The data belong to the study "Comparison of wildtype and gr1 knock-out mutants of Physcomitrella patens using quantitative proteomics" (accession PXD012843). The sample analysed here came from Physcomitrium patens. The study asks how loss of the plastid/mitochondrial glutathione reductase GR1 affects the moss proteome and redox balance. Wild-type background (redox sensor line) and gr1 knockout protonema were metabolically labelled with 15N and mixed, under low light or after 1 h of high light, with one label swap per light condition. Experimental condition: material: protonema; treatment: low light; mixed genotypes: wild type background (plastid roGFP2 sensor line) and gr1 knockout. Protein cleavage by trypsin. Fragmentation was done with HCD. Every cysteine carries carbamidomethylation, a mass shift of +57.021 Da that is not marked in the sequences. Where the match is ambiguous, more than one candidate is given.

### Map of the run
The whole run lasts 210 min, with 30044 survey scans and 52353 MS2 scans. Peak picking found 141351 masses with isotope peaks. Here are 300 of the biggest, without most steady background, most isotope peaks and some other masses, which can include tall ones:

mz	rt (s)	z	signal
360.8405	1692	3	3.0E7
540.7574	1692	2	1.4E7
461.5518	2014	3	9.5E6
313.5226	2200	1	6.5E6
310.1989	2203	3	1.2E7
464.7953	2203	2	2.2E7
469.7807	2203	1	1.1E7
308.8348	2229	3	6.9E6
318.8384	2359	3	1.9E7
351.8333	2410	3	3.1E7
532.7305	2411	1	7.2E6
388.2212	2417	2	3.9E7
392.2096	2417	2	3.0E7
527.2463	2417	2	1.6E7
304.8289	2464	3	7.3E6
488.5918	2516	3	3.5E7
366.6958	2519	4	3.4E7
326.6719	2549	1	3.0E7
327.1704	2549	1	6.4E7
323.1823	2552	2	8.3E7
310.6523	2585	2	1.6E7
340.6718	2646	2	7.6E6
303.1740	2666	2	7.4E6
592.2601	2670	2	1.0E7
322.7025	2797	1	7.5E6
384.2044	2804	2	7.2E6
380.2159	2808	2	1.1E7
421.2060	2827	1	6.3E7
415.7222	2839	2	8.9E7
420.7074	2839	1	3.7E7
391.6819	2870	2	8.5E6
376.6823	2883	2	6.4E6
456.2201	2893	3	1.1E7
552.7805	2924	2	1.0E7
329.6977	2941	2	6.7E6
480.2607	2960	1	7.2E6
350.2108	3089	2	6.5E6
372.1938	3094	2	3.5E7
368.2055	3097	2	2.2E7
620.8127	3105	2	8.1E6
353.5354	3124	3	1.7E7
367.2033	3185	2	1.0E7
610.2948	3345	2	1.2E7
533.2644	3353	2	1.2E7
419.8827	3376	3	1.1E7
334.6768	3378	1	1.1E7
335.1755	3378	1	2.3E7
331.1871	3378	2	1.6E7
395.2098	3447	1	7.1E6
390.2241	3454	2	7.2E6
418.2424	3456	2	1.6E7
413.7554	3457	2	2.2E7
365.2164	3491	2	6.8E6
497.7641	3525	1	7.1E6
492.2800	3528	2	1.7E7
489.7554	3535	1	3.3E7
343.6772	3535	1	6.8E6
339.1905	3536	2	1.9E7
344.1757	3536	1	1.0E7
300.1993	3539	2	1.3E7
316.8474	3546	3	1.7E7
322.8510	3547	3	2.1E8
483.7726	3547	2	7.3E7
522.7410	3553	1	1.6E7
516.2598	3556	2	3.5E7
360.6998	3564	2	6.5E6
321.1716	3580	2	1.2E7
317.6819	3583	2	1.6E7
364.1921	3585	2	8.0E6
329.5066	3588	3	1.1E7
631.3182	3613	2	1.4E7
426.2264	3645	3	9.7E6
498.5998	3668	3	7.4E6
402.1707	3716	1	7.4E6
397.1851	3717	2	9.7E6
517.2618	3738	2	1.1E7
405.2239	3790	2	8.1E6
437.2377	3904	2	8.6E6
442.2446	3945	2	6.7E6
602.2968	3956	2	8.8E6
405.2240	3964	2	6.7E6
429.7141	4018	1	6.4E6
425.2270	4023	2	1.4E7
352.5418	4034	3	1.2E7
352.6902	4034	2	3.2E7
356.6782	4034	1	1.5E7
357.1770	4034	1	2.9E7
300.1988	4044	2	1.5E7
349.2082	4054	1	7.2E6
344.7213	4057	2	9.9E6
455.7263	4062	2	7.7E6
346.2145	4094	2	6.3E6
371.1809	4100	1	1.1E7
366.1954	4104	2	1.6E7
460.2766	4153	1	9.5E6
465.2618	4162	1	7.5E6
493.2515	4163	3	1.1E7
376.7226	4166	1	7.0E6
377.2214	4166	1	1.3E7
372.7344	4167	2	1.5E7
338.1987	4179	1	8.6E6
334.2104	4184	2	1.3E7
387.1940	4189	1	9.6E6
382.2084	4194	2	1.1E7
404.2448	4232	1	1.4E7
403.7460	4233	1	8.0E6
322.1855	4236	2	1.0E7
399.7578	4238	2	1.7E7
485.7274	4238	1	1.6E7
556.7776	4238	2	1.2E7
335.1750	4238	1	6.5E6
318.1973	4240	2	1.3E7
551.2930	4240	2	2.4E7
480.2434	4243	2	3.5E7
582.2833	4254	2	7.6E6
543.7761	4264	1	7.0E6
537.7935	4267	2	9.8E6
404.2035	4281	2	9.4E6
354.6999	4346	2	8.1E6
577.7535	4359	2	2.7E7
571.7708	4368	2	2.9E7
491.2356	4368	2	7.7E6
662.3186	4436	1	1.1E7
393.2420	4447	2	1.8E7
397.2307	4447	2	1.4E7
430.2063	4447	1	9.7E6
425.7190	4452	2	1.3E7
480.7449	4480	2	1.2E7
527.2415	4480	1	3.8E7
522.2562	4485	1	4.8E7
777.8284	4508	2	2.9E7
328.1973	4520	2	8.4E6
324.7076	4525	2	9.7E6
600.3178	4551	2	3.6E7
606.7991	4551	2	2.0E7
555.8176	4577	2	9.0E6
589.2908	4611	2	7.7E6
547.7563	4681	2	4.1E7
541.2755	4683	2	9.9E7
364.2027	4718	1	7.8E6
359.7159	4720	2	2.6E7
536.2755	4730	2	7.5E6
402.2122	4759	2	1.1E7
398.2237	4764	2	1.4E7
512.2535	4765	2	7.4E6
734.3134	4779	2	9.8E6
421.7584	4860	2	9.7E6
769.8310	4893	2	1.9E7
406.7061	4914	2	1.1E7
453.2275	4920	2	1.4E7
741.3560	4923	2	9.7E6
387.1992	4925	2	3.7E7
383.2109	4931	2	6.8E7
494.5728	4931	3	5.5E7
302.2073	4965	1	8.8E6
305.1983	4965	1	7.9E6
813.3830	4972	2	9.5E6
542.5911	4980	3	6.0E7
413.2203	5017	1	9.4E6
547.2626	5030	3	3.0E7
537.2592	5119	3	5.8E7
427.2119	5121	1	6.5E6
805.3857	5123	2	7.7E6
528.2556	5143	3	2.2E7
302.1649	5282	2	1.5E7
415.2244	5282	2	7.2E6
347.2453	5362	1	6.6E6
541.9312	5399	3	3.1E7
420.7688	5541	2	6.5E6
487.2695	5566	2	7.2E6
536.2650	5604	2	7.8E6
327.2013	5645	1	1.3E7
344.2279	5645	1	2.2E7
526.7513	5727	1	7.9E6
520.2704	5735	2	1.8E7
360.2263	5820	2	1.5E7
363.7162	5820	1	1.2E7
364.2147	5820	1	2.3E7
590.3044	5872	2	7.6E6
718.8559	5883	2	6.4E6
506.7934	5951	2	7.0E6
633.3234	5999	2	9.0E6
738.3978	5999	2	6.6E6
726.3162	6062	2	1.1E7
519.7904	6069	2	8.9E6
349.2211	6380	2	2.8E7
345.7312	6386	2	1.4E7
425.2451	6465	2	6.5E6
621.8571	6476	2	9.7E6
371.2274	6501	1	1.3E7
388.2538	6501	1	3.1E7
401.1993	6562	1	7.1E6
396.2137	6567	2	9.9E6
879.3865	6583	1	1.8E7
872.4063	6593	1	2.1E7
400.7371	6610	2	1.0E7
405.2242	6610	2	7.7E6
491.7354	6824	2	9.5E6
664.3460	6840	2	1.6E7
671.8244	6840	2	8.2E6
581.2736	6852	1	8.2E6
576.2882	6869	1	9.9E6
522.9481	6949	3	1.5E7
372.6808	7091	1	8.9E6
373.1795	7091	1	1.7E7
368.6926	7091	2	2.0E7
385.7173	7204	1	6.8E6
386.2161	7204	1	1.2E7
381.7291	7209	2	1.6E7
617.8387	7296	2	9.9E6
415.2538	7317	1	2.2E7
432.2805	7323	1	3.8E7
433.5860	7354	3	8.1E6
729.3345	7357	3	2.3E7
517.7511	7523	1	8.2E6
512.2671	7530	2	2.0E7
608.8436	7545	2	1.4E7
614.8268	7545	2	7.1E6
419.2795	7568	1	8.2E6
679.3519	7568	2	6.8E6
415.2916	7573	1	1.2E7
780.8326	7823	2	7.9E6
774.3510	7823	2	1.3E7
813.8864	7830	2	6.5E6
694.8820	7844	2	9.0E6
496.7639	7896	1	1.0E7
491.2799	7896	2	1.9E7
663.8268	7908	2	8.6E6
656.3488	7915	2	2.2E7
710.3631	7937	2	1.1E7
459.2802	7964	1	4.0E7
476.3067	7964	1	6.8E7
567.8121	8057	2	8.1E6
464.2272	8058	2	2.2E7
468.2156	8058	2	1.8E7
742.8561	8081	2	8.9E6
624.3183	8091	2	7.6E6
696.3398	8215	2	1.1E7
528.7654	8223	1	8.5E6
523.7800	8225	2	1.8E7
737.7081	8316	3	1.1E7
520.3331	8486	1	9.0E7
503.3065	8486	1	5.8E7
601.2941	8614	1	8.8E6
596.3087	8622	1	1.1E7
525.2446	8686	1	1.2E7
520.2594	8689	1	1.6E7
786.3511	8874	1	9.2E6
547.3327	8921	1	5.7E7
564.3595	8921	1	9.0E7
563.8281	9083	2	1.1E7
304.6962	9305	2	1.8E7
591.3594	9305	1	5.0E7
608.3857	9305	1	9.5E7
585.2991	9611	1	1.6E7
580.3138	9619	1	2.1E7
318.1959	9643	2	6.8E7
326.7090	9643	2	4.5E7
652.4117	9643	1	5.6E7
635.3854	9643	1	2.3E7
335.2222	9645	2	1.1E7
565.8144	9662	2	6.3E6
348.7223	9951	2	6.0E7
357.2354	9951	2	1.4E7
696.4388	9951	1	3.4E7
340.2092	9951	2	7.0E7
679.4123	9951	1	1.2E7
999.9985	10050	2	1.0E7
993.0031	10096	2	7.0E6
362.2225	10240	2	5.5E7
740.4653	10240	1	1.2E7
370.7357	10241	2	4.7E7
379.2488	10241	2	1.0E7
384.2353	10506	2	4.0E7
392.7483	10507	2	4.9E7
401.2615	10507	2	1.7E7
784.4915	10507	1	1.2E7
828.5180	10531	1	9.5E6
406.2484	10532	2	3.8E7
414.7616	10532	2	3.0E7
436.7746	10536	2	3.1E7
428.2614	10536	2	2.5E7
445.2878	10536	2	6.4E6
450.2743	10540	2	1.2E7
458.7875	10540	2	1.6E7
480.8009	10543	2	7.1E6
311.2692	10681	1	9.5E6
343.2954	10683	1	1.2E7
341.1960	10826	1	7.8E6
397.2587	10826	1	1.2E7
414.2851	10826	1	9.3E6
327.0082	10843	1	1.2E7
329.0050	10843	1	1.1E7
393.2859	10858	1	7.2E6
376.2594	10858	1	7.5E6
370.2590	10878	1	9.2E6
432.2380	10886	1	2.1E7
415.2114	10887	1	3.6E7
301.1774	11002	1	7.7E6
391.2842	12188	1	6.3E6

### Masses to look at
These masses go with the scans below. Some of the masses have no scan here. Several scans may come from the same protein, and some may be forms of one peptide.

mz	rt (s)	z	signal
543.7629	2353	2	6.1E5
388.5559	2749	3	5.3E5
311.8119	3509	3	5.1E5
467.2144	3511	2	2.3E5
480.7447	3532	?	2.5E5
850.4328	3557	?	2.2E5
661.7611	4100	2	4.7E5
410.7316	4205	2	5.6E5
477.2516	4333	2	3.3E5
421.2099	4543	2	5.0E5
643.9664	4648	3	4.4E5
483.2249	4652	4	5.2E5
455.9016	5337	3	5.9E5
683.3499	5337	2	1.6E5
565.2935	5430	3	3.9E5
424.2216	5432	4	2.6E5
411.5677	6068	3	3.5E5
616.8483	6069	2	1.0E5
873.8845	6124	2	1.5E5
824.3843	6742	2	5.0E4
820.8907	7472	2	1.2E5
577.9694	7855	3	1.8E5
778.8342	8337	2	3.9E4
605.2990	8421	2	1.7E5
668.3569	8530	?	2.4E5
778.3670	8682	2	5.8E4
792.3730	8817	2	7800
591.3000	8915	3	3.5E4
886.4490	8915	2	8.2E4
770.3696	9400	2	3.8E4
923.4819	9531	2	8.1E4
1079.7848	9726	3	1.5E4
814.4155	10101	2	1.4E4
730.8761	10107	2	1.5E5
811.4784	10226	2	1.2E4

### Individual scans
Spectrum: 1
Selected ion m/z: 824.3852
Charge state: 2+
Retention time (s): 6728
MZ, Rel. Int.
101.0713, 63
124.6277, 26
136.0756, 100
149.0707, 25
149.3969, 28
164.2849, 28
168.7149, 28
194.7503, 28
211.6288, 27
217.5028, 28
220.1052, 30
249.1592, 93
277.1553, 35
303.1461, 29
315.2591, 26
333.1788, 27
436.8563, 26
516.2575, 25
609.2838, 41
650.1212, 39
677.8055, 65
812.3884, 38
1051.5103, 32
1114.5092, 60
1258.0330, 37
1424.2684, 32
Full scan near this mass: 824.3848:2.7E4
Explained peaks: 101.0713 is immonium Q, 136.0756 is immonium Y, 249.1592 is a2, 277.1553 is b2, 333.1788 is y3, 609.2838 is y5, 677.8055 is y12-17(2+), 1114.5092 is y10
Likeliest peptide: LYQEGSM[Oxidation]LTFEGEK [moderate]
Protein: NTF2-related export protein (LOC112278834, A0A7I4D1G9), if the peptide is right

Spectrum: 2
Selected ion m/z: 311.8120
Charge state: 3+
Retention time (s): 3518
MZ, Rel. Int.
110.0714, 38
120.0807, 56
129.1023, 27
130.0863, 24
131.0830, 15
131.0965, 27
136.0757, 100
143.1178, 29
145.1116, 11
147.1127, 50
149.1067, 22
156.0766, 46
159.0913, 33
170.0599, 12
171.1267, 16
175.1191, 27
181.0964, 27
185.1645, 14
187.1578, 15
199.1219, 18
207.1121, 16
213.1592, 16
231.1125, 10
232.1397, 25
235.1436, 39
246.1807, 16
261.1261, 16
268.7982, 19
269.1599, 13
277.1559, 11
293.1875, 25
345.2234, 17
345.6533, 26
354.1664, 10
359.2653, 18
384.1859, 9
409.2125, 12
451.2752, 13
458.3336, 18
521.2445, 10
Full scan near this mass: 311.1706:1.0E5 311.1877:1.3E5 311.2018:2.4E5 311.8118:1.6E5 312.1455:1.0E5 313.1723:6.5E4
Explained peaks: 110.0714 is immonium H, 156.0766 is y1, 159.0913 is immonium W, 261.1261 is y4(2+), 268.7982 is y6(3+), 269.1599 is y2, 354.1664 is y5(2+), 384.1859 is y3, 521.2445 is y4
Likeliest peptide: EPWHDIH [high]
Protein: Phospholipase D (LOC112287898, A9S9E2)

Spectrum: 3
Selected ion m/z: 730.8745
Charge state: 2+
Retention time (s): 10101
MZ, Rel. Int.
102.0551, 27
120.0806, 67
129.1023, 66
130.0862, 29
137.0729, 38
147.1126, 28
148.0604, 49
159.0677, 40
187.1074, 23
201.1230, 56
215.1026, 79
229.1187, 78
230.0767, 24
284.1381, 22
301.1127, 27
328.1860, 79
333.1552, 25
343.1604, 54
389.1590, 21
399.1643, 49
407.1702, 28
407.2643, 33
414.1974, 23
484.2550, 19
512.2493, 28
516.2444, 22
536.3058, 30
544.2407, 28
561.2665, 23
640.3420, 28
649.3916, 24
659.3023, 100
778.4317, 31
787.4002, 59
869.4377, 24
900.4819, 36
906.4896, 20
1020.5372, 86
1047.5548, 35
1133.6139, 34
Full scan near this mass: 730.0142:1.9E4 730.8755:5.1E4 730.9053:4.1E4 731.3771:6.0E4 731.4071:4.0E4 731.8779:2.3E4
Explained peaks: 102.0551 is immonium E, 120.0806 is immonium F, 148.0604 is y1, 201.1230 is a2, 229.1187 is b2, 301.1127 is internal DNA, 333.1552 is internal NAF, 343.1604 is b3, 399.1643 is internal PWD, 414.1974 is b4, 512.2493 is internal PWDL, 544.2407 is b5-17, 561.2665 is b5, 659.3023 is y5, 787.4002 is y6, 900.4819 is y7, 1047.5548 is y8
Likeliest peptide: LDNAFLKPWDLE [very high]
Protein: Phospholipase D (LOC112287898, A9S9E2)

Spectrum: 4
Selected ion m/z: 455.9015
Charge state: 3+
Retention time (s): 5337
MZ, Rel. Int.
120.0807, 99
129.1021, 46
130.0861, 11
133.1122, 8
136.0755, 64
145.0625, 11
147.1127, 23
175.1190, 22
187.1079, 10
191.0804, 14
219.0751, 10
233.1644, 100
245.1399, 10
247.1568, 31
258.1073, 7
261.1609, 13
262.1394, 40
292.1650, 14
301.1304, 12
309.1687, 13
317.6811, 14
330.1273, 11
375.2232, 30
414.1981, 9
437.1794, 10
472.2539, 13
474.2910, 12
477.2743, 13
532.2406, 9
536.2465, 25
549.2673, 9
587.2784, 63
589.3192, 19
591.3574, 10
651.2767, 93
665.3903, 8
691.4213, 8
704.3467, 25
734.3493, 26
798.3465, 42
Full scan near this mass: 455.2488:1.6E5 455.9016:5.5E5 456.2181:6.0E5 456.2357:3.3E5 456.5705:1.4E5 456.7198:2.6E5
Explained peaks: 129.1021 is y1-18, 130.0861 is y1-17, 136.0755 is immonium Y, 147.1127 is y1, 262.1394 is y2, 292.1650 is b2, 330.1273 is internal DDV, 375.2232 is y3, 474.2910 is y4, 532.2406 is b4-17, 549.2673 is b4, 589.3192 is y5, 704.3467 is y6
Likeliest peptide: YKEQIDDVLDK [very high]
Protein: Calnexin (LOC112279926, A0A2K1KUN5)
Probably mixed in: LFDVM[Oxidation]DR, charge 2, m/z 456.22; its peaks: 175.1190 is y1, 261.1609 is b2, 437.1794 is y3, 536.2465 is y4, 651.2767 is y5, 798.3465 is y6

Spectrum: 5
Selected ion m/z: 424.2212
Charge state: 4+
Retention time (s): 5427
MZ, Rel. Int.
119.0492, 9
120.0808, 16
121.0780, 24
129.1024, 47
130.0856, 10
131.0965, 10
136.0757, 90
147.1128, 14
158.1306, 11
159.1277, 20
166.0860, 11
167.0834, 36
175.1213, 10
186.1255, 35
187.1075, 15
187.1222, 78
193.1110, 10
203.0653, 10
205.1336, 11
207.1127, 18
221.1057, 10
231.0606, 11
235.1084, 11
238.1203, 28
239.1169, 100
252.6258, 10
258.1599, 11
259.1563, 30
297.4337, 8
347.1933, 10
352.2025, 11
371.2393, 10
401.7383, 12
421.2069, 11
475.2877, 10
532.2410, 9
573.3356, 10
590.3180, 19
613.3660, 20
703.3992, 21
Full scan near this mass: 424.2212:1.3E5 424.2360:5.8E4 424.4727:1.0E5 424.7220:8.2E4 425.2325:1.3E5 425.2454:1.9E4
Relative to scan 4, the neutral mass is about 328.17 Da heavier. Recurring here: that scan's y1. Shifted by that mass: that scan's y2 to 590.3180 (y5 here), y3 to 703.3992 (y6 here).
Explained peaks: 129.1024 is y1-18, 130.0856 is y1-17, 136.0757 is immonium Y, 147.1128 is y1, 347.1933 is y3, 352.2025 is y6(2+), 401.7383 is y7(2+), 421.2069 is b3, 475.2877 is y4, 532.2410 is b4-17, 590.3180 is y5, 703.3992 is y6
Likeliest peptide: YKEQIDDVLDKAEK [very high]
Protein: Calnexin (LOC112279926, A0A2K1KUN5)

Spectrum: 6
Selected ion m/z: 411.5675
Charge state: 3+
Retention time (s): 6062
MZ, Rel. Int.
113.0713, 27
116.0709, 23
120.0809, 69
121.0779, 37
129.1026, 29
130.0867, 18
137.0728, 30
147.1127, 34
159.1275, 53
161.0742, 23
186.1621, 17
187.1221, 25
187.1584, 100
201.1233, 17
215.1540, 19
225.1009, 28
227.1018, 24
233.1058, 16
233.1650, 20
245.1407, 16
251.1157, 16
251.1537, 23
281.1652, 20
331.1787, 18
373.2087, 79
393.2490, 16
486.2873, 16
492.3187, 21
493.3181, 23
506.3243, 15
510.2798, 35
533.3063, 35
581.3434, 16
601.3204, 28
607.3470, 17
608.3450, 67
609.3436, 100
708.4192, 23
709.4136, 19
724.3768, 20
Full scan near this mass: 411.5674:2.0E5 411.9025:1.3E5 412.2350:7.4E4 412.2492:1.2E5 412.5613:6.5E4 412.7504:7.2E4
Explained peaks: 129.1026 is y1-18, 130.0867 is y1-17, 147.1127 is y1, 331.1787 is b3-18, 373.2087 is y3, 486.2873 is y4, 533.3063 is b5, 601.3204 is y5
Likeliest peptide: KYGIAVDLPEK [very high]
Protein: Calnexin (LOC112279926, A0A2K1KUN5)

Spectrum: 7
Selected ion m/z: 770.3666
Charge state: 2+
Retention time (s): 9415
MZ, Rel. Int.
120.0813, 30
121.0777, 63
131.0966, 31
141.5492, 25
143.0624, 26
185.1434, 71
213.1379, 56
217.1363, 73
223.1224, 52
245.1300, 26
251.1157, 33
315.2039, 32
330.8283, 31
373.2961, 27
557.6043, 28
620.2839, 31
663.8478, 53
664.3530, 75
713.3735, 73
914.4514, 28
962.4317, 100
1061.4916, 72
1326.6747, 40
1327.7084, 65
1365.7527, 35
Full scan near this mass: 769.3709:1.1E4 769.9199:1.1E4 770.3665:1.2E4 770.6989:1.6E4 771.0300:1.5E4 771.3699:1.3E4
Explained peaks: 120.0813 is immonium F, 217.1363 is a2, 245.1300 is b2, 620.2839 is y5, 962.4317 is y9, 1061.4916 is y10
Likeliest peptide: IMSFVGGIDLCDGR [high]
Protein: Phospholipase D (LOC112287898, A9S9E2)

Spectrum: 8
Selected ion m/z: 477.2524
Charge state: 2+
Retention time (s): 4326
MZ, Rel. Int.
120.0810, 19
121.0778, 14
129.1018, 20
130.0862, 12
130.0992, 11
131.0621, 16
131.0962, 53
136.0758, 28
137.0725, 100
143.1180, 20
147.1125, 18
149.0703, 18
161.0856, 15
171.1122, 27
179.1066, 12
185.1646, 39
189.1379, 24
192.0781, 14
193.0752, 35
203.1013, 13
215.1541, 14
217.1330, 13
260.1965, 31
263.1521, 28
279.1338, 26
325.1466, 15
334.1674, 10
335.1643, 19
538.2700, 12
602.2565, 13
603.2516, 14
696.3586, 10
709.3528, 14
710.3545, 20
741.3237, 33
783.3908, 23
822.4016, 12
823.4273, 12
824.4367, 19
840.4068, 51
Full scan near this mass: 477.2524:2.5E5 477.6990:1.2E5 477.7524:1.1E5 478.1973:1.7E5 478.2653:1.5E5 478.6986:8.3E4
Explained peaks: 129.1018 is y1-18, 130.0862 is y1-17, 136.0758 is immonium Y, 143.1180 is a2, 147.1125 is y1, 171.1122 is b2, 260.1965 is y2, 696.3586 is y6, 783.3908 is y7, 822.4016 is y8-18, 840.4068 is y8
Likeliest peptide: LGSGTYDLK [very high]
Protein: 4-alpha-glucanotransferase (LOC112273235, A0A2K1IVN2)

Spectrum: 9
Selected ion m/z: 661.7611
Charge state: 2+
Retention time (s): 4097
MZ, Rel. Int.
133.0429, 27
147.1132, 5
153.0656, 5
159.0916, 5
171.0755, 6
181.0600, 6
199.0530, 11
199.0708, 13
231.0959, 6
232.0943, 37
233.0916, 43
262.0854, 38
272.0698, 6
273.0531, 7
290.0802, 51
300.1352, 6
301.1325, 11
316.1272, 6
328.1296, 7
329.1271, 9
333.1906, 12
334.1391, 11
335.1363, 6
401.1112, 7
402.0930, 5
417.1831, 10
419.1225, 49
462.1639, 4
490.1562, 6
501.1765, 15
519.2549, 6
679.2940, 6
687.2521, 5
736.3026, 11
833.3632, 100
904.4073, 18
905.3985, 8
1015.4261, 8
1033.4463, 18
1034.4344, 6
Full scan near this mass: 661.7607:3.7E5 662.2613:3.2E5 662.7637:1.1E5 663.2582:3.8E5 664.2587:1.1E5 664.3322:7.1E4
Explained peaks: 133.0429 is a1, 147.1132 is y1, 159.0916 is immonium W, 262.0854 is a2, 272.0698 is b2-18, 290.0802 is b2, 316.1272 is internal EW, 333.1906 is y2, 401.1112 is b3-18, 417.1831 is y7(2+), 419.1225 is b3, 462.1639 is a4, 490.1562 is b4, 501.1765 is internal PGCGE, 519.2549 is y4, 679.2940 is y5, 687.2521 is internal PGCGEW, 736.3026 is y6, 833.3632 is y7, 904.4073 is y8, 1015.4261 is y9-18, 1033.4463 is y9
Likeliest peptide: CEEAPGCGEWK [very high]
Protein: Calnexin (LOC112279926, A0A2K1KUN5)

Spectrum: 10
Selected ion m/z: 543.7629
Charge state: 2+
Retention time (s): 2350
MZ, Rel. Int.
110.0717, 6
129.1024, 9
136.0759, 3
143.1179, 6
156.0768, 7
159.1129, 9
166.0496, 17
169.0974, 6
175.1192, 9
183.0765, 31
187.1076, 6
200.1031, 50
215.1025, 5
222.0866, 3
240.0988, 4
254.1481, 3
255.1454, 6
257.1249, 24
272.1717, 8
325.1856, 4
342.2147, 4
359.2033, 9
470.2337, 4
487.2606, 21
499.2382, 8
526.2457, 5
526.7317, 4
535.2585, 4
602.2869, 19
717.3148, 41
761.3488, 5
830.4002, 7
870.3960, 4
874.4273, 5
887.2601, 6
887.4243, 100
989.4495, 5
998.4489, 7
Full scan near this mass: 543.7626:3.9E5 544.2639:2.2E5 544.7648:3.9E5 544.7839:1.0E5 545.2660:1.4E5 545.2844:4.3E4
Explained peaks: 175.1192 is y1, 183.0765 is b2-17, 200.1031 is b2, 240.0988 is b3-17, 255.1454 is y2-17, 257.1249 is b3, 272.1717 is y2, 359.2033 is y3, 470.2337 is y4-17, 487.2606 is y4, 499.2382 is y9-18(2+), 602.2869 is y5, 717.3148 is y6, 830.4002 is y7, 870.3960 is y8-17, 887.4243 is y8, 998.4489 is y9-17
Likeliest peptide: AQGIDDQSPR [very high]
Protein: Phospholipase D (LOC112287898, A9S9E2)

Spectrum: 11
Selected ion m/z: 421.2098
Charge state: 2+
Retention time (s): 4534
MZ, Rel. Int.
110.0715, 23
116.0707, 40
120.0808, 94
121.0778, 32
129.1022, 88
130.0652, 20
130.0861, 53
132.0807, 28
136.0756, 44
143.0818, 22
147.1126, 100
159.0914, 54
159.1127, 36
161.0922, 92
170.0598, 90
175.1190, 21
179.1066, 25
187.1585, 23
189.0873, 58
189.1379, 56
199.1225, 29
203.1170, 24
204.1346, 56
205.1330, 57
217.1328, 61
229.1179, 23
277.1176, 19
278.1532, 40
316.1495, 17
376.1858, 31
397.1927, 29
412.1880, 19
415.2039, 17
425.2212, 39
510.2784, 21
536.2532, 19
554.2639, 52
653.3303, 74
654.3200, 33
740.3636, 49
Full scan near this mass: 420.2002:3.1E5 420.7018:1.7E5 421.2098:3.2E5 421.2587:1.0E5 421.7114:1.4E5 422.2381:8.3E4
Explained peaks: 120.0808 is immonium F, 129.1022 is y1-18, 130.0861 is y1-17, 147.1126 is y1, 161.0922 is a2, 189.0873 is b2, 278.1532 is y2, 316.1495 is internal SVE, 376.1858 is internal VEF, 425.2212 is y3, 536.2532 is y4-18, 554.2639 is y4, 653.3303 is y5, 740.3636 is y6
Likeliest peptide: TSVEFMK [very high]
Protein: Phospholipase D (LOC112287898, A9S9E2)

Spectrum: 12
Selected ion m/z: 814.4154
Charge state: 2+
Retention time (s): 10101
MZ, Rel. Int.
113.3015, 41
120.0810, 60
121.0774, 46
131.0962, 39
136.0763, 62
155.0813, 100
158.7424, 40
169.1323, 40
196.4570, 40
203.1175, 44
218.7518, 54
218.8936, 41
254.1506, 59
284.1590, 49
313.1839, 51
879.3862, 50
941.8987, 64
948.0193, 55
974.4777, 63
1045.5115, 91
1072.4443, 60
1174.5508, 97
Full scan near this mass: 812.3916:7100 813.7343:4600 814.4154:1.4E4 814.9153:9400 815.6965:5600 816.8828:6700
Explained peaks: 155.0813 is b2, 254.1506 is b3, 284.1590 is internal PVS, 974.4777 is y8, 1045.5115 is y9, 1174.5508 is y10
Likeliest peptide: GPVSLEALEAELEDR [high]
Protein: Uncharacterized protein (LOC112278426, A9S7R2)

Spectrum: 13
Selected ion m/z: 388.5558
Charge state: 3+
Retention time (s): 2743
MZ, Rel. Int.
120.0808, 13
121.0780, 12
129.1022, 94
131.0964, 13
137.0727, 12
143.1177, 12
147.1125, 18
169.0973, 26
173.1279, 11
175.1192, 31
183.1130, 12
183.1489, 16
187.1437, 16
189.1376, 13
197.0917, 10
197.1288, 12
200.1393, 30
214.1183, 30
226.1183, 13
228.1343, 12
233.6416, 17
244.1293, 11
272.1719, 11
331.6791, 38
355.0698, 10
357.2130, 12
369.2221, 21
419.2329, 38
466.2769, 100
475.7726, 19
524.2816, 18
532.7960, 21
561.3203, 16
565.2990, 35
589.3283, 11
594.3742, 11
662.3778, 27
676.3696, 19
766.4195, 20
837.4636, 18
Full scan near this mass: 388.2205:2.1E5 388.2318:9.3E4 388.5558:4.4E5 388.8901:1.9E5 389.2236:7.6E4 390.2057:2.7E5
Explained peaks: 175.1192 is y1, 197.0917 is b2-17, 200.1393 is internal NL-28, 214.1183 is b2, 228.1343 is internal NL, 233.6416 is y4(2+), 244.1293 is internal DK, 272.1719 is y2, 369.2221 is y3, 419.2329 is y8(2+), 466.2769 is y4, 475.7726 is y9(2+), 524.2816 is y10-17(2+), 532.7960 is y10(2+), 594.3742 is y5, 766.4195 is y7, 837.4636 is y8
Likeliest peptide: VNLAGDKPPPR [very high]
Protein: RRM domain-containing protein (LOC112285874, A0A2K1K7L6)

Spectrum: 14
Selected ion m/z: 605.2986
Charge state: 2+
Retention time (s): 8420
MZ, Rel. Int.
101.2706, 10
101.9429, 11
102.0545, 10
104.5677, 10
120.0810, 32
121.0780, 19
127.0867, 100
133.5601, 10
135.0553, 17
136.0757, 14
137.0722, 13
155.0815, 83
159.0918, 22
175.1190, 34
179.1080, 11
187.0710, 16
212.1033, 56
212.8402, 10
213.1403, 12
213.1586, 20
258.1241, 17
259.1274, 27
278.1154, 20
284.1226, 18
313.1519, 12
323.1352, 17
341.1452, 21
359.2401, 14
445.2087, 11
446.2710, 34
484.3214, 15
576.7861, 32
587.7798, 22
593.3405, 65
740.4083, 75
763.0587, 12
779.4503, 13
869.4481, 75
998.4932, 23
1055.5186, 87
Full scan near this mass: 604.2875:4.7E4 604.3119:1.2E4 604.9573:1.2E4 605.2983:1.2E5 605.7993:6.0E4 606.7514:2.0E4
Explained peaks: 102.0545 is immonium E, 120.0810 is immonium F, 127.0867 is a2, 137.0722 is b2-18, 155.0815 is b2, 175.1190 is y1, 187.0710 is internal GE, 212.1033 is b3, 284.1226 is internal PGE, 313.1519 is a4, 323.1352 is b4-18, 341.1452 is b4, 359.2401 is y3, 446.2710 is y4, 576.7861 is y10(2+), 593.3405 is y5, 740.4083 is y6, 869.4481 is y7, 998.4932 is y8, 1055.5186 is y9
Likeliest peptide: GPGEEFFSAIR [very high]
Protein: 4-alpha-glucanotransferase (LOC112273235, A0A2K1IVN2)

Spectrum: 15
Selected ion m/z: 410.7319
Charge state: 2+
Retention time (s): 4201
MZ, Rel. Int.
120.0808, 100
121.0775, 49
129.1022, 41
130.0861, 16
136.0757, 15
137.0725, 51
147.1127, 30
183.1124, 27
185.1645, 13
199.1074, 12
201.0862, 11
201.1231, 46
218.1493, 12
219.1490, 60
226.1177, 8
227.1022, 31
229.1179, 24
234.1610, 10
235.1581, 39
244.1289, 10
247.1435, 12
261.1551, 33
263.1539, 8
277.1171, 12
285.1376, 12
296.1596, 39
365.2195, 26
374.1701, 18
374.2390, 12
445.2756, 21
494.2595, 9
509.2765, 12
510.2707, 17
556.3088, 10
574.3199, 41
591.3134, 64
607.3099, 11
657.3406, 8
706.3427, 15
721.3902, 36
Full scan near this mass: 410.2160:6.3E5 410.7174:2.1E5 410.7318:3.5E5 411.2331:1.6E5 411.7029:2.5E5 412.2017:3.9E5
Explained peaks: 120.0808 is immonium F, 129.1022 is y1-18, 130.0861 is y1-17, 147.1127 is y1, 219.1490 is a2, 244.1289 is y2-17, 247.1435 is b2, 261.1551 is y2, 374.2390 is y3, 445.2756 is y4, 556.3088 is y5-18, 574.3199 is y5, 721.3902 is y6
Likeliest peptide: VFEALNK [very high]
Protein: Calnexin (LOC112279926, A0A2K1KUN5)

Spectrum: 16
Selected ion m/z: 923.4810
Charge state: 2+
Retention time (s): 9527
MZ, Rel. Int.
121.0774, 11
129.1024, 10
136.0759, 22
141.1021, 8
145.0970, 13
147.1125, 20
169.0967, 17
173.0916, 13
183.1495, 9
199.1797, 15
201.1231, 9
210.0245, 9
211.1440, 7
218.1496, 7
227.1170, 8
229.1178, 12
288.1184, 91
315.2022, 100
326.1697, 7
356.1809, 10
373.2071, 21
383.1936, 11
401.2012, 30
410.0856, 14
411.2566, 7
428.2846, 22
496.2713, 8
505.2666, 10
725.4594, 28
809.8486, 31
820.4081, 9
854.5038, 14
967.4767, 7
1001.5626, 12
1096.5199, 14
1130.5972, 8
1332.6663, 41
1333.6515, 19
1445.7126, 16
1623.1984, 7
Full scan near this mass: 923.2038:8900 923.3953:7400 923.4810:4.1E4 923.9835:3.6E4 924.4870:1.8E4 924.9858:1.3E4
Explained peaks: 129.1024 is y1-18, 141.1021 is internal PA-28, 145.0970 is a2, 147.1125 is y1, 169.0967 is internal PA, 173.0916 is b2, 183.1495 is internal IP-28, 201.1231 is y2-17, 211.1440 is internal IP, 218.1496 is y2, 229.1178 is internal DL, 288.1184 is b3, 315.2022 is y3, 373.2071 is a4, 383.1936 is b4-18, 401.2012 is b4, 411.2566 is y4-17, 428.2846 is y4, 496.2713 is b5-18, 725.4594 is y7, 854.5038 is y8, 1001.5626 is y9, 1130.5972 is y10, 1332.6663 is y12
Likeliest peptide: TADLLSDEFEPTVIPAK [very high]
Protein: Calnexin (LOC112279926, A0A2K1KUN5)

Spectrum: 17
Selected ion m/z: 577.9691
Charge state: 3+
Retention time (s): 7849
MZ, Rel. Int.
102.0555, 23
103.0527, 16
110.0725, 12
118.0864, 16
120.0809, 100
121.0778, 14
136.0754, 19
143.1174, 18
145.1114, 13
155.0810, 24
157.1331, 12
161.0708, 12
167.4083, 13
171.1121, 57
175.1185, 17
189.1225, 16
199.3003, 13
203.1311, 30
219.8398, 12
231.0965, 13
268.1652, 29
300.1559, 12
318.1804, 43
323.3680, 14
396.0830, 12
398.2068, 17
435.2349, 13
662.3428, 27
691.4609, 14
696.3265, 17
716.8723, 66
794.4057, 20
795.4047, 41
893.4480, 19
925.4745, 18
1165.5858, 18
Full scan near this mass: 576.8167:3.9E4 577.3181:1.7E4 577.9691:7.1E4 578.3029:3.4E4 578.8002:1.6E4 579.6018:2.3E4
Explained peaks: 102.0555 is immonium E, 120.0809 is immonium F, 143.1174 is a2, 171.1121 is b2, 175.1185 is y1, 268.1652 is internal PGI, 300.1559 is b3, 318.1804 is internal GIF, 662.3428 is y5, 716.8723 is y12(2+), 1165.5858 is y9
Likeliest peptide: IGEPGIFNELETEKR [high]
Protein: 4-alpha-glucanotransferase (LOC112273235, A0A2K1IVN2)

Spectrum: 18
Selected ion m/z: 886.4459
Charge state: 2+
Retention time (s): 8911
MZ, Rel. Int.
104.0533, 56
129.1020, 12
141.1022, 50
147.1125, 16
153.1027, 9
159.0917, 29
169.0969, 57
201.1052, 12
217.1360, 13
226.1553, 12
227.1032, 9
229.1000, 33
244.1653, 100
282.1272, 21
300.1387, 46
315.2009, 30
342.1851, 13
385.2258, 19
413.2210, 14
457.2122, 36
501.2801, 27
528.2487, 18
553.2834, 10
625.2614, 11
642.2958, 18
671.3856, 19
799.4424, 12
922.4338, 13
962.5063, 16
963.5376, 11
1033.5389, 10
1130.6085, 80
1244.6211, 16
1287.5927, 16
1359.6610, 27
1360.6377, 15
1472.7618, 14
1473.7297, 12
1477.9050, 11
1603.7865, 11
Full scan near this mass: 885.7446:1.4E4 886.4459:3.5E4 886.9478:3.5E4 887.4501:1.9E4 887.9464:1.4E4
Explained peaks: 104.0533 is immonium M, 129.1020 is y1-18, 141.1022 is a2, 147.1125 is y1, 159.0917 is immonium W, 169.0969 is b2, 201.1052 is internal PM-28, 226.1553 is y2-18, 229.1000 is internal PM, 244.1653 is y2, 282.1272 is b3-18, 300.1387 is b3, 315.2009 is y3, 342.1851 is internal PMI, 385.2258 is a4, 413.2210 is b4, 457.2122 is internal PMID, 501.2801 is y4, 528.2487 is b5, 625.2614 is b6-17, 642.2958 is b6, 671.3856 is y6, 799.4424 is y7, 962.5063 is y8, 1033.5389 is y9, 1130.6085 is y10, 1244.6211 is y11, 1359.6610 is y12, 1472.7618 is y13, 1603.7865 is y14
Likeliest peptide: APMIDNPAYQGIWAPK [very high]
Protein: Calnexin (LOC112279926, A0A2K1KUN5)

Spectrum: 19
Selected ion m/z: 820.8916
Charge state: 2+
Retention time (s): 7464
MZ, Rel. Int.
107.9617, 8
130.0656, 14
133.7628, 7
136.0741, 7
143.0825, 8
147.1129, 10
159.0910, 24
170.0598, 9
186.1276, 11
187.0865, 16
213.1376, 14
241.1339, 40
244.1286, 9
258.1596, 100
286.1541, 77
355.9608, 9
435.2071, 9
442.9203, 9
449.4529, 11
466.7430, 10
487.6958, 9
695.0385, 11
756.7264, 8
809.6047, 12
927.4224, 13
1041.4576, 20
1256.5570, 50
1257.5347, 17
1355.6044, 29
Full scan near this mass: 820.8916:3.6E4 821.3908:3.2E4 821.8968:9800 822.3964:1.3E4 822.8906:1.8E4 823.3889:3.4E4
Explained peaks: 136.0741 is immonium Y, 147.1129 is y1, 159.0910 is immonium W, 258.1596 is a2, 286.1541 is b2, 927.4224 is y8, 1041.4576 is y9, 1256.5570 is y11, 1355.6044 is y12
Likeliest peptide: WVVSQNSEYGGTWK [high]
Protein: Calnexin (LOC112279926, A0A2K1KUN5)

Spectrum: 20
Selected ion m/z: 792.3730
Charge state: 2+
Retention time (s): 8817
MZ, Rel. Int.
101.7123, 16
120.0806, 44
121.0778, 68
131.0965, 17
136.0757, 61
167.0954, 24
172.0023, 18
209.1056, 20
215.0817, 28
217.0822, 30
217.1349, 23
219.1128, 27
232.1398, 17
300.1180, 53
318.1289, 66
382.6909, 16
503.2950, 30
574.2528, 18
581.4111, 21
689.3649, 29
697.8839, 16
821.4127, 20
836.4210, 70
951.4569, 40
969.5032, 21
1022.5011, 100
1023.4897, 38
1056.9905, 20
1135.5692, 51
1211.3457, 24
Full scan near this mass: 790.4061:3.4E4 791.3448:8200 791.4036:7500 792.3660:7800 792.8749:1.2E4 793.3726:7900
Explained peaks: 120.0806 is immonium F, 217.0822 is b2, 232.1398 is y2, 300.1180 is b3-18, 318.1289 is b3, 503.2950 is y5, 689.3649 is y7, 836.4210 is y8, 951.4569 is y9, 1022.5011 is y10, 1135.5692 is y11
Likeliest peptide: TDTMIADFGESAIGR [very high]
Protein: Alkaline/neutral invertase (LOC112281286, A0A2K1KMZ7)

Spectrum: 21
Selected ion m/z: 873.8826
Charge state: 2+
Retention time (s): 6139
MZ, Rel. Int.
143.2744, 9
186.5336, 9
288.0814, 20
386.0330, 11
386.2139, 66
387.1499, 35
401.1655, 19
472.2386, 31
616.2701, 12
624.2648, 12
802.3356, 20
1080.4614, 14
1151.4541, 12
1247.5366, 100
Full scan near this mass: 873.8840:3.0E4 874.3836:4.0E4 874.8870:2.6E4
Explained peaks: 288.0814 is internal GDD, 386.2139 is y3, 387.1499 is b4, 401.1655 is internal GDDL, 616.2701 is y5, 624.2648 is y11(2+), 802.3356 is y7, 1247.5366 is y11
Likeliest peptide: VGDDLPANYADDDPNR [high]
Protein: 4-alpha-glucanotransferase (LOC112273235, A0A2K1IVN2)

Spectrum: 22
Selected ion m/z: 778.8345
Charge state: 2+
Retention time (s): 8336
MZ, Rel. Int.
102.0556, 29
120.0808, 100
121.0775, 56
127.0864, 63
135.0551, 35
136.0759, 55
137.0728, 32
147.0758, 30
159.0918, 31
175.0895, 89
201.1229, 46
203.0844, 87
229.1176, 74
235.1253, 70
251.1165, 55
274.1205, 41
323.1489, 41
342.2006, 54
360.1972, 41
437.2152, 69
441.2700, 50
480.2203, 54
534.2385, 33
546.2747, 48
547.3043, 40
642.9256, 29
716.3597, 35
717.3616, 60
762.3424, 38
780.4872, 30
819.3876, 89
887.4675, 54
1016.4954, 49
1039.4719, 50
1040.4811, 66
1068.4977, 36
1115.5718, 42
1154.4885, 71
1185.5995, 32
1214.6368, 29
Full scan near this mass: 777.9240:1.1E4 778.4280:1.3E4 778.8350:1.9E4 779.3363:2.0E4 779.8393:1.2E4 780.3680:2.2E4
Explained peaks: 102.0556 is immonium E, 136.0759 is immonium Y, 159.0918 is immonium W, 175.0895 is a2, 203.0844 is b2, 274.1205 is b3, 360.1972 is y3, 546.2747 is y4, 819.3876 is y6, 1039.4719 is y8, 1154.4885 is y9
Likeliest peptide: AMAEDGYSWWANR [very high]
Protein: 4-alpha-glucanotransferase (LOC112273235, A0A2K1IVN2)

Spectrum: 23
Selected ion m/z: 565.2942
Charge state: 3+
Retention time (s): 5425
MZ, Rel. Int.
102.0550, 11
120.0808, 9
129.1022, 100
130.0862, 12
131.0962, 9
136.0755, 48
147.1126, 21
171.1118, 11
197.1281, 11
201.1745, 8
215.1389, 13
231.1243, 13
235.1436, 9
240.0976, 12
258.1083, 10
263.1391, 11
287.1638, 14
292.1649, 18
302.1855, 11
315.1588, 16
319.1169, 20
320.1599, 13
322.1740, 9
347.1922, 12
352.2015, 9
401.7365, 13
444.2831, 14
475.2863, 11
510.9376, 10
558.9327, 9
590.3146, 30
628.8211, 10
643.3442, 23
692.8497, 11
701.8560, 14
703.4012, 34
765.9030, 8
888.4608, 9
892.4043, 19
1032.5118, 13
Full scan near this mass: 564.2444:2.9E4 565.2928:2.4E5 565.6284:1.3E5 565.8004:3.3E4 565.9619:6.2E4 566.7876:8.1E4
The same neutral mass as scan 5, in a different charge state and at about the same time. Recurring here: scan 5's y1, y3, y4, y5, y6, y6(2+) and y7(2+).
Explained peaks: 102.0550 is immonium E, 129.1022 is y1-18, 130.0862 is y1-17, 136.0755 is immonium Y, 147.1126 is y1, 240.0976 is internal EQ-18, 258.1083 is internal EQ, 292.1649 is b2, 347.1922 is y3, 352.2015 is y6(2+), 401.7365 is y7(2+), 475.2863 is y4, 510.9376 is y13(3+), 590.3146 is y5, 628.8211 is y11-17(2+), 692.8497 is y12-18(2+), 701.8560 is y12(2+), 703.4012 is y6, 765.9030 is y13(2+), 892.4043 is b7, 1032.5118 is y9
Likeliest peptide: YKEQIDDVLDKAEK [very high]
Protein: Calnexin (LOC112279926, A0A2K1KUN5)

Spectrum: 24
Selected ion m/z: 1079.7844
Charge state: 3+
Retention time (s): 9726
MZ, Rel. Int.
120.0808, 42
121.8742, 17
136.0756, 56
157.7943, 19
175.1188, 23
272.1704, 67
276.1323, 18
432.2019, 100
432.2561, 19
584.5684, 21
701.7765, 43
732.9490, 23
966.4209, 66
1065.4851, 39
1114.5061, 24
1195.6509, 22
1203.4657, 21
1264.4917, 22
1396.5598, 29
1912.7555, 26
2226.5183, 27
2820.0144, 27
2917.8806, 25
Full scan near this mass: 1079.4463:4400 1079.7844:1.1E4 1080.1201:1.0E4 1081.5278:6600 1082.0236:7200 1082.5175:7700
Explained peaks: 120.0808 is immonium F, 136.0756 is immonium Y, 175.1188 is y1, 272.1704 is y2, 276.1323 is internal FQ, 432.2019 is y3, 701.7765 is b13(2+), 966.4209 is y7, 1065.4851 is y8, 1264.4917 is b22-17(2+)
Likeliest peptide: DGLM[Oxidation]ATHDEDTEAYFQDSEVNCFLCPR isolated at M+1 [low]
Protein: Phospholipase D (LOC112287898, A9S9E2), if the peptide is right

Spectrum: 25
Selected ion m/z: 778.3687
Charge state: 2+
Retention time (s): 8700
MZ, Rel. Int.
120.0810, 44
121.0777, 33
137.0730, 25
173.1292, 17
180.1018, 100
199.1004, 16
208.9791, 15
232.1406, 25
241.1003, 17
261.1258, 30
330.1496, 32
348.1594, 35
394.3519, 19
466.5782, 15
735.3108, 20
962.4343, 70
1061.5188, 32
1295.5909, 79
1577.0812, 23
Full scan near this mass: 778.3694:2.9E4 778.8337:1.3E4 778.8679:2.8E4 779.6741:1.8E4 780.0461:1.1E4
Explained peaks: 120.0810 is immonium F, 232.1406 is y2, 261.1258 is b2, 330.1496 is b3-18, 348.1594 is b3, 735.3108 is y6, 962.4343 is y9, 1061.5188 is y10, 1295.5909 is y12
Likeliest peptide: IM[Oxidation]SFVGGIDLCDGR [high]
Protein: Phospholipase D (LOC112287898, A9S9E2)

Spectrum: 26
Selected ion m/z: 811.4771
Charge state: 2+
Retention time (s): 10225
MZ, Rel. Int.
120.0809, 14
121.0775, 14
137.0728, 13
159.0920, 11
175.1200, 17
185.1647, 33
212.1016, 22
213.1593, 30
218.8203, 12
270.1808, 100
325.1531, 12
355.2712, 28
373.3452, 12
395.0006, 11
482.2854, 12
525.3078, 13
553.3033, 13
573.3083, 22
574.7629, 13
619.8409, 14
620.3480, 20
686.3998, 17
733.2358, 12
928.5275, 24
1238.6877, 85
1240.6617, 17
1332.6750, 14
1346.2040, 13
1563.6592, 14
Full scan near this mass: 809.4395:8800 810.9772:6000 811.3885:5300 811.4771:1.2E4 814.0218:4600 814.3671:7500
Explained peaks: 175.1200 is y1, 185.1647 is a2, 212.1016 is internal PN, 213.1593 is b2, 270.1808 is b3, 573.3083 is y5, 619.8409 is y11(2+), 620.3480 is y11(2+) isotope, 686.3998 is y6, 928.5275 is y8, 1238.6877 is y11
Likeliest peptide: VLGLPNVELIGINNR isolated at M+1 [very high]
Protein: indole-3-glycerol-phosphate synthase (LOC112288009, A0A2K1K0H2)

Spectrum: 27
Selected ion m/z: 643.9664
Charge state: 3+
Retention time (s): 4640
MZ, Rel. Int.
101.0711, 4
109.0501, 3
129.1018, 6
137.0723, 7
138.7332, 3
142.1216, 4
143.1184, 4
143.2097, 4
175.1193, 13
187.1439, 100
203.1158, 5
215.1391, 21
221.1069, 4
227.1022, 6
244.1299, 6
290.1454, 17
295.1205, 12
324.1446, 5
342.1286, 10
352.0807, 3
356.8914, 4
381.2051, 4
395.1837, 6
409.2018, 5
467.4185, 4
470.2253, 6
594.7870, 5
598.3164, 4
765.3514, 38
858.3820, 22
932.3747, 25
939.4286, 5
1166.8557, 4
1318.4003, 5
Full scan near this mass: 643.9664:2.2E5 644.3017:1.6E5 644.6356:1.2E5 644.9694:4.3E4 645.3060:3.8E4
Explained peaks: 175.1193 is y1, 187.1439 is a2, 215.1391 is b2, 227.1022 is internal PE, 244.1299 is internal DK, 290.1454 is y2, 342.1286 is internal DPE, 470.2253 is internal PEDK, 594.7870 is y9(2+), 598.3164 is internal PEDKK, 765.3514 is y12(2+), 858.3820 is y14(2+), 932.3747 is y7
Likeliest peptide: TIADPEDKKPEDWDDR [high]
Protein: Calnexin (LOC112279926, A0A2K1KUN5)

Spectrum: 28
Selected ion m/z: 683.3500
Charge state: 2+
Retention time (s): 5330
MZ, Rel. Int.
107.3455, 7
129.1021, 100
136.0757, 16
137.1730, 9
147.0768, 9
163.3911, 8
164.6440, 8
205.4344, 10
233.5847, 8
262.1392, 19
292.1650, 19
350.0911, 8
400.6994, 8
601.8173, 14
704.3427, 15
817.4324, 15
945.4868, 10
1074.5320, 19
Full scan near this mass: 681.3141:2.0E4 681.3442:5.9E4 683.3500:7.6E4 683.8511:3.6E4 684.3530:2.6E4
Same neutral mass as scan 4, at another charge and at about the same time. Recurring here: that scan's b2, y2 and y6.
Explained peaks: 129.1021 is y1-18, 136.0757 is immonium Y, 262.1392 is y2, 292.1650 is b2, 400.6994 is y7-17(2+), 601.8173 is y10(2+), 704.3427 is y6, 817.4324 is y7, 945.4868 is y8, 1074.5320 is y9
Likeliest peptide: YKEQIDDVLDK [very high]
Protein: Calnexin (LOC112279926, A0A2K1KUN5)

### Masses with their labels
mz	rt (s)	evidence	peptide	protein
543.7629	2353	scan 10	AQGIDDQSPR	Phospholipase D (A9S9E2)
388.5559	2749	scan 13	VNLAGDKPPPR	RRM domain-containing protein (A0A2K1K7L6)
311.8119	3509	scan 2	EPWHDIH	Phospholipase D (A9S9E2)
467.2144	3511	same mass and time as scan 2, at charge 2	EPWHDIH	Phospholipase D (A9S9E2)
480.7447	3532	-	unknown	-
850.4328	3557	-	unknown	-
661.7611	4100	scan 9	CEEAPGCGEWK	Calnexin (A0A2K1KUN5)
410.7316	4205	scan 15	VFEALNK	Calnexin (A0A2K1KUN5)
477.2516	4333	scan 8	LGSGTYDLK	4-alpha-glucanotransferase (A0A2K1IVN2)
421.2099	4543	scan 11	TSVEFMK	Phospholipase D (A9S9E2)
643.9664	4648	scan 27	TIADPEDKKPEDWDDR	Calnexin (A0A2K1KUN5)
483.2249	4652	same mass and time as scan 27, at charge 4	TIADPEDKKPEDWDDR	Calnexin (A0A2K1KUN5)
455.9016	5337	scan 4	YKEQIDDVLDK	Calnexin (A0A2K1KUN5)
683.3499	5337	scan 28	YKEQIDDVLDK	Calnexin (A0A2K1KUN5)
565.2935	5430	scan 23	YKEQIDDVLDKAEK	Calnexin (A0A2K1KUN5)
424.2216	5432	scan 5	YKEQIDDVLDKAEK	Calnexin (A0A2K1KUN5)
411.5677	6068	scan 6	KYGIAVDLPEK	Calnexin (A0A2K1KUN5)
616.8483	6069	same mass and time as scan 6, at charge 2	KYGIAVDLPEK	Calnexin (A0A2K1KUN5)
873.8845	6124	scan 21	VGDDLPANYADDDPNR	4-alpha-glucanotransferase (A0A2K1IVN2)
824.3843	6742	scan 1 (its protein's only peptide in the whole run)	LYQEGSM[Oxidation]LTFEGEK (uncertain)	NTF2-related export protein (A0A7I4D1G9), if the peptide is right (rests on one peptide)
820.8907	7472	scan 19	WVVSQNSEYGGTWK	Calnexin (A0A2K1KUN5)
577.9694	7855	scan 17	IGEPGIFNELETEKR	4-alpha-glucanotransferase (A0A2K1IVN2)
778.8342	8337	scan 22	AMAEDGYSWWANR	4-alpha-glucanotransferase (A0A2K1IVN2)
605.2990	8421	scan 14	GPGEEFFSAIR	4-alpha-glucanotransferase (A0A2K1IVN2)
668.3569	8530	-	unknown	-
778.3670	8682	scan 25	IM[Oxidation]SFVGGIDLCDGR	Phospholipase D (A9S9E2)
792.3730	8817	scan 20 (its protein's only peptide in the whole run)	TDTMIADFGESAIGR	Alkaline/neutral invertase (A0A2K1KMZ7) (rests on one peptide)
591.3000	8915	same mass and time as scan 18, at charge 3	APMIDNPAYQGIWAPK	Calnexin (A0A2K1KUN5)
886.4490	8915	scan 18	APMIDNPAYQGIWAPK	Calnexin (A0A2K1KUN5)
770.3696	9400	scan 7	IMSFVGGIDLCDGR	Phospholipase D (A9S9E2)
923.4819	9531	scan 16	TADLLSDEFEPTVIPAK	Calnexin (A0A2K1KUN5)
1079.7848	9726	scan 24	DGLM[Oxidation]ATHDEDTEAYFQDSEVNCFLCPR isolated at M+1 (uncertain)	Phospholipase D (A9S9E2), if the peptide is right
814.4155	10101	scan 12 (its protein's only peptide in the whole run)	GPVSLEALEAELEDR	Uncharacterized protein (A9S7R2) (rests on one peptide)
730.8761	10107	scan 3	LDNAFLKPWDLE	Phospholipase D (A9S9E2)
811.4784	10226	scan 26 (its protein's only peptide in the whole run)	VLGLPNVELIGINNR isolated at M+1	indole-3-glycerol-phosphate synthase (A0A2K1K0H2) (rests on one peptide)

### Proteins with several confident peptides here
- Scans 2, 3, 7, 10, 11 and 25: 5 peptides of Phospholipase D (LOC112287898, A9S9E2). These scans cover residues 277-283, 352-365, 402-408, 602-611 and 722-733 of its 804 residues. Scan 24 may belong here too.
- Scans 4, 5, 6, 9, 15, 16, 18, 19, 23, 27 and 28: 9 peptides of Calnexin (LOC112279926, A0A2K1KUN5). These scans cover residues 45-58, 78-88, 206-238, 308-318, 333-348, 436-442 and 452-465 of its 549 residues.
- Scans 8, 14, 17, 21 and 22: 5 peptides of 4-alpha-glucanotransferase (LOC112273235, A0A2K1IVN2). These scans cover residues 84-108, 383-395, 435-445 and 586-600 of its 666 residues.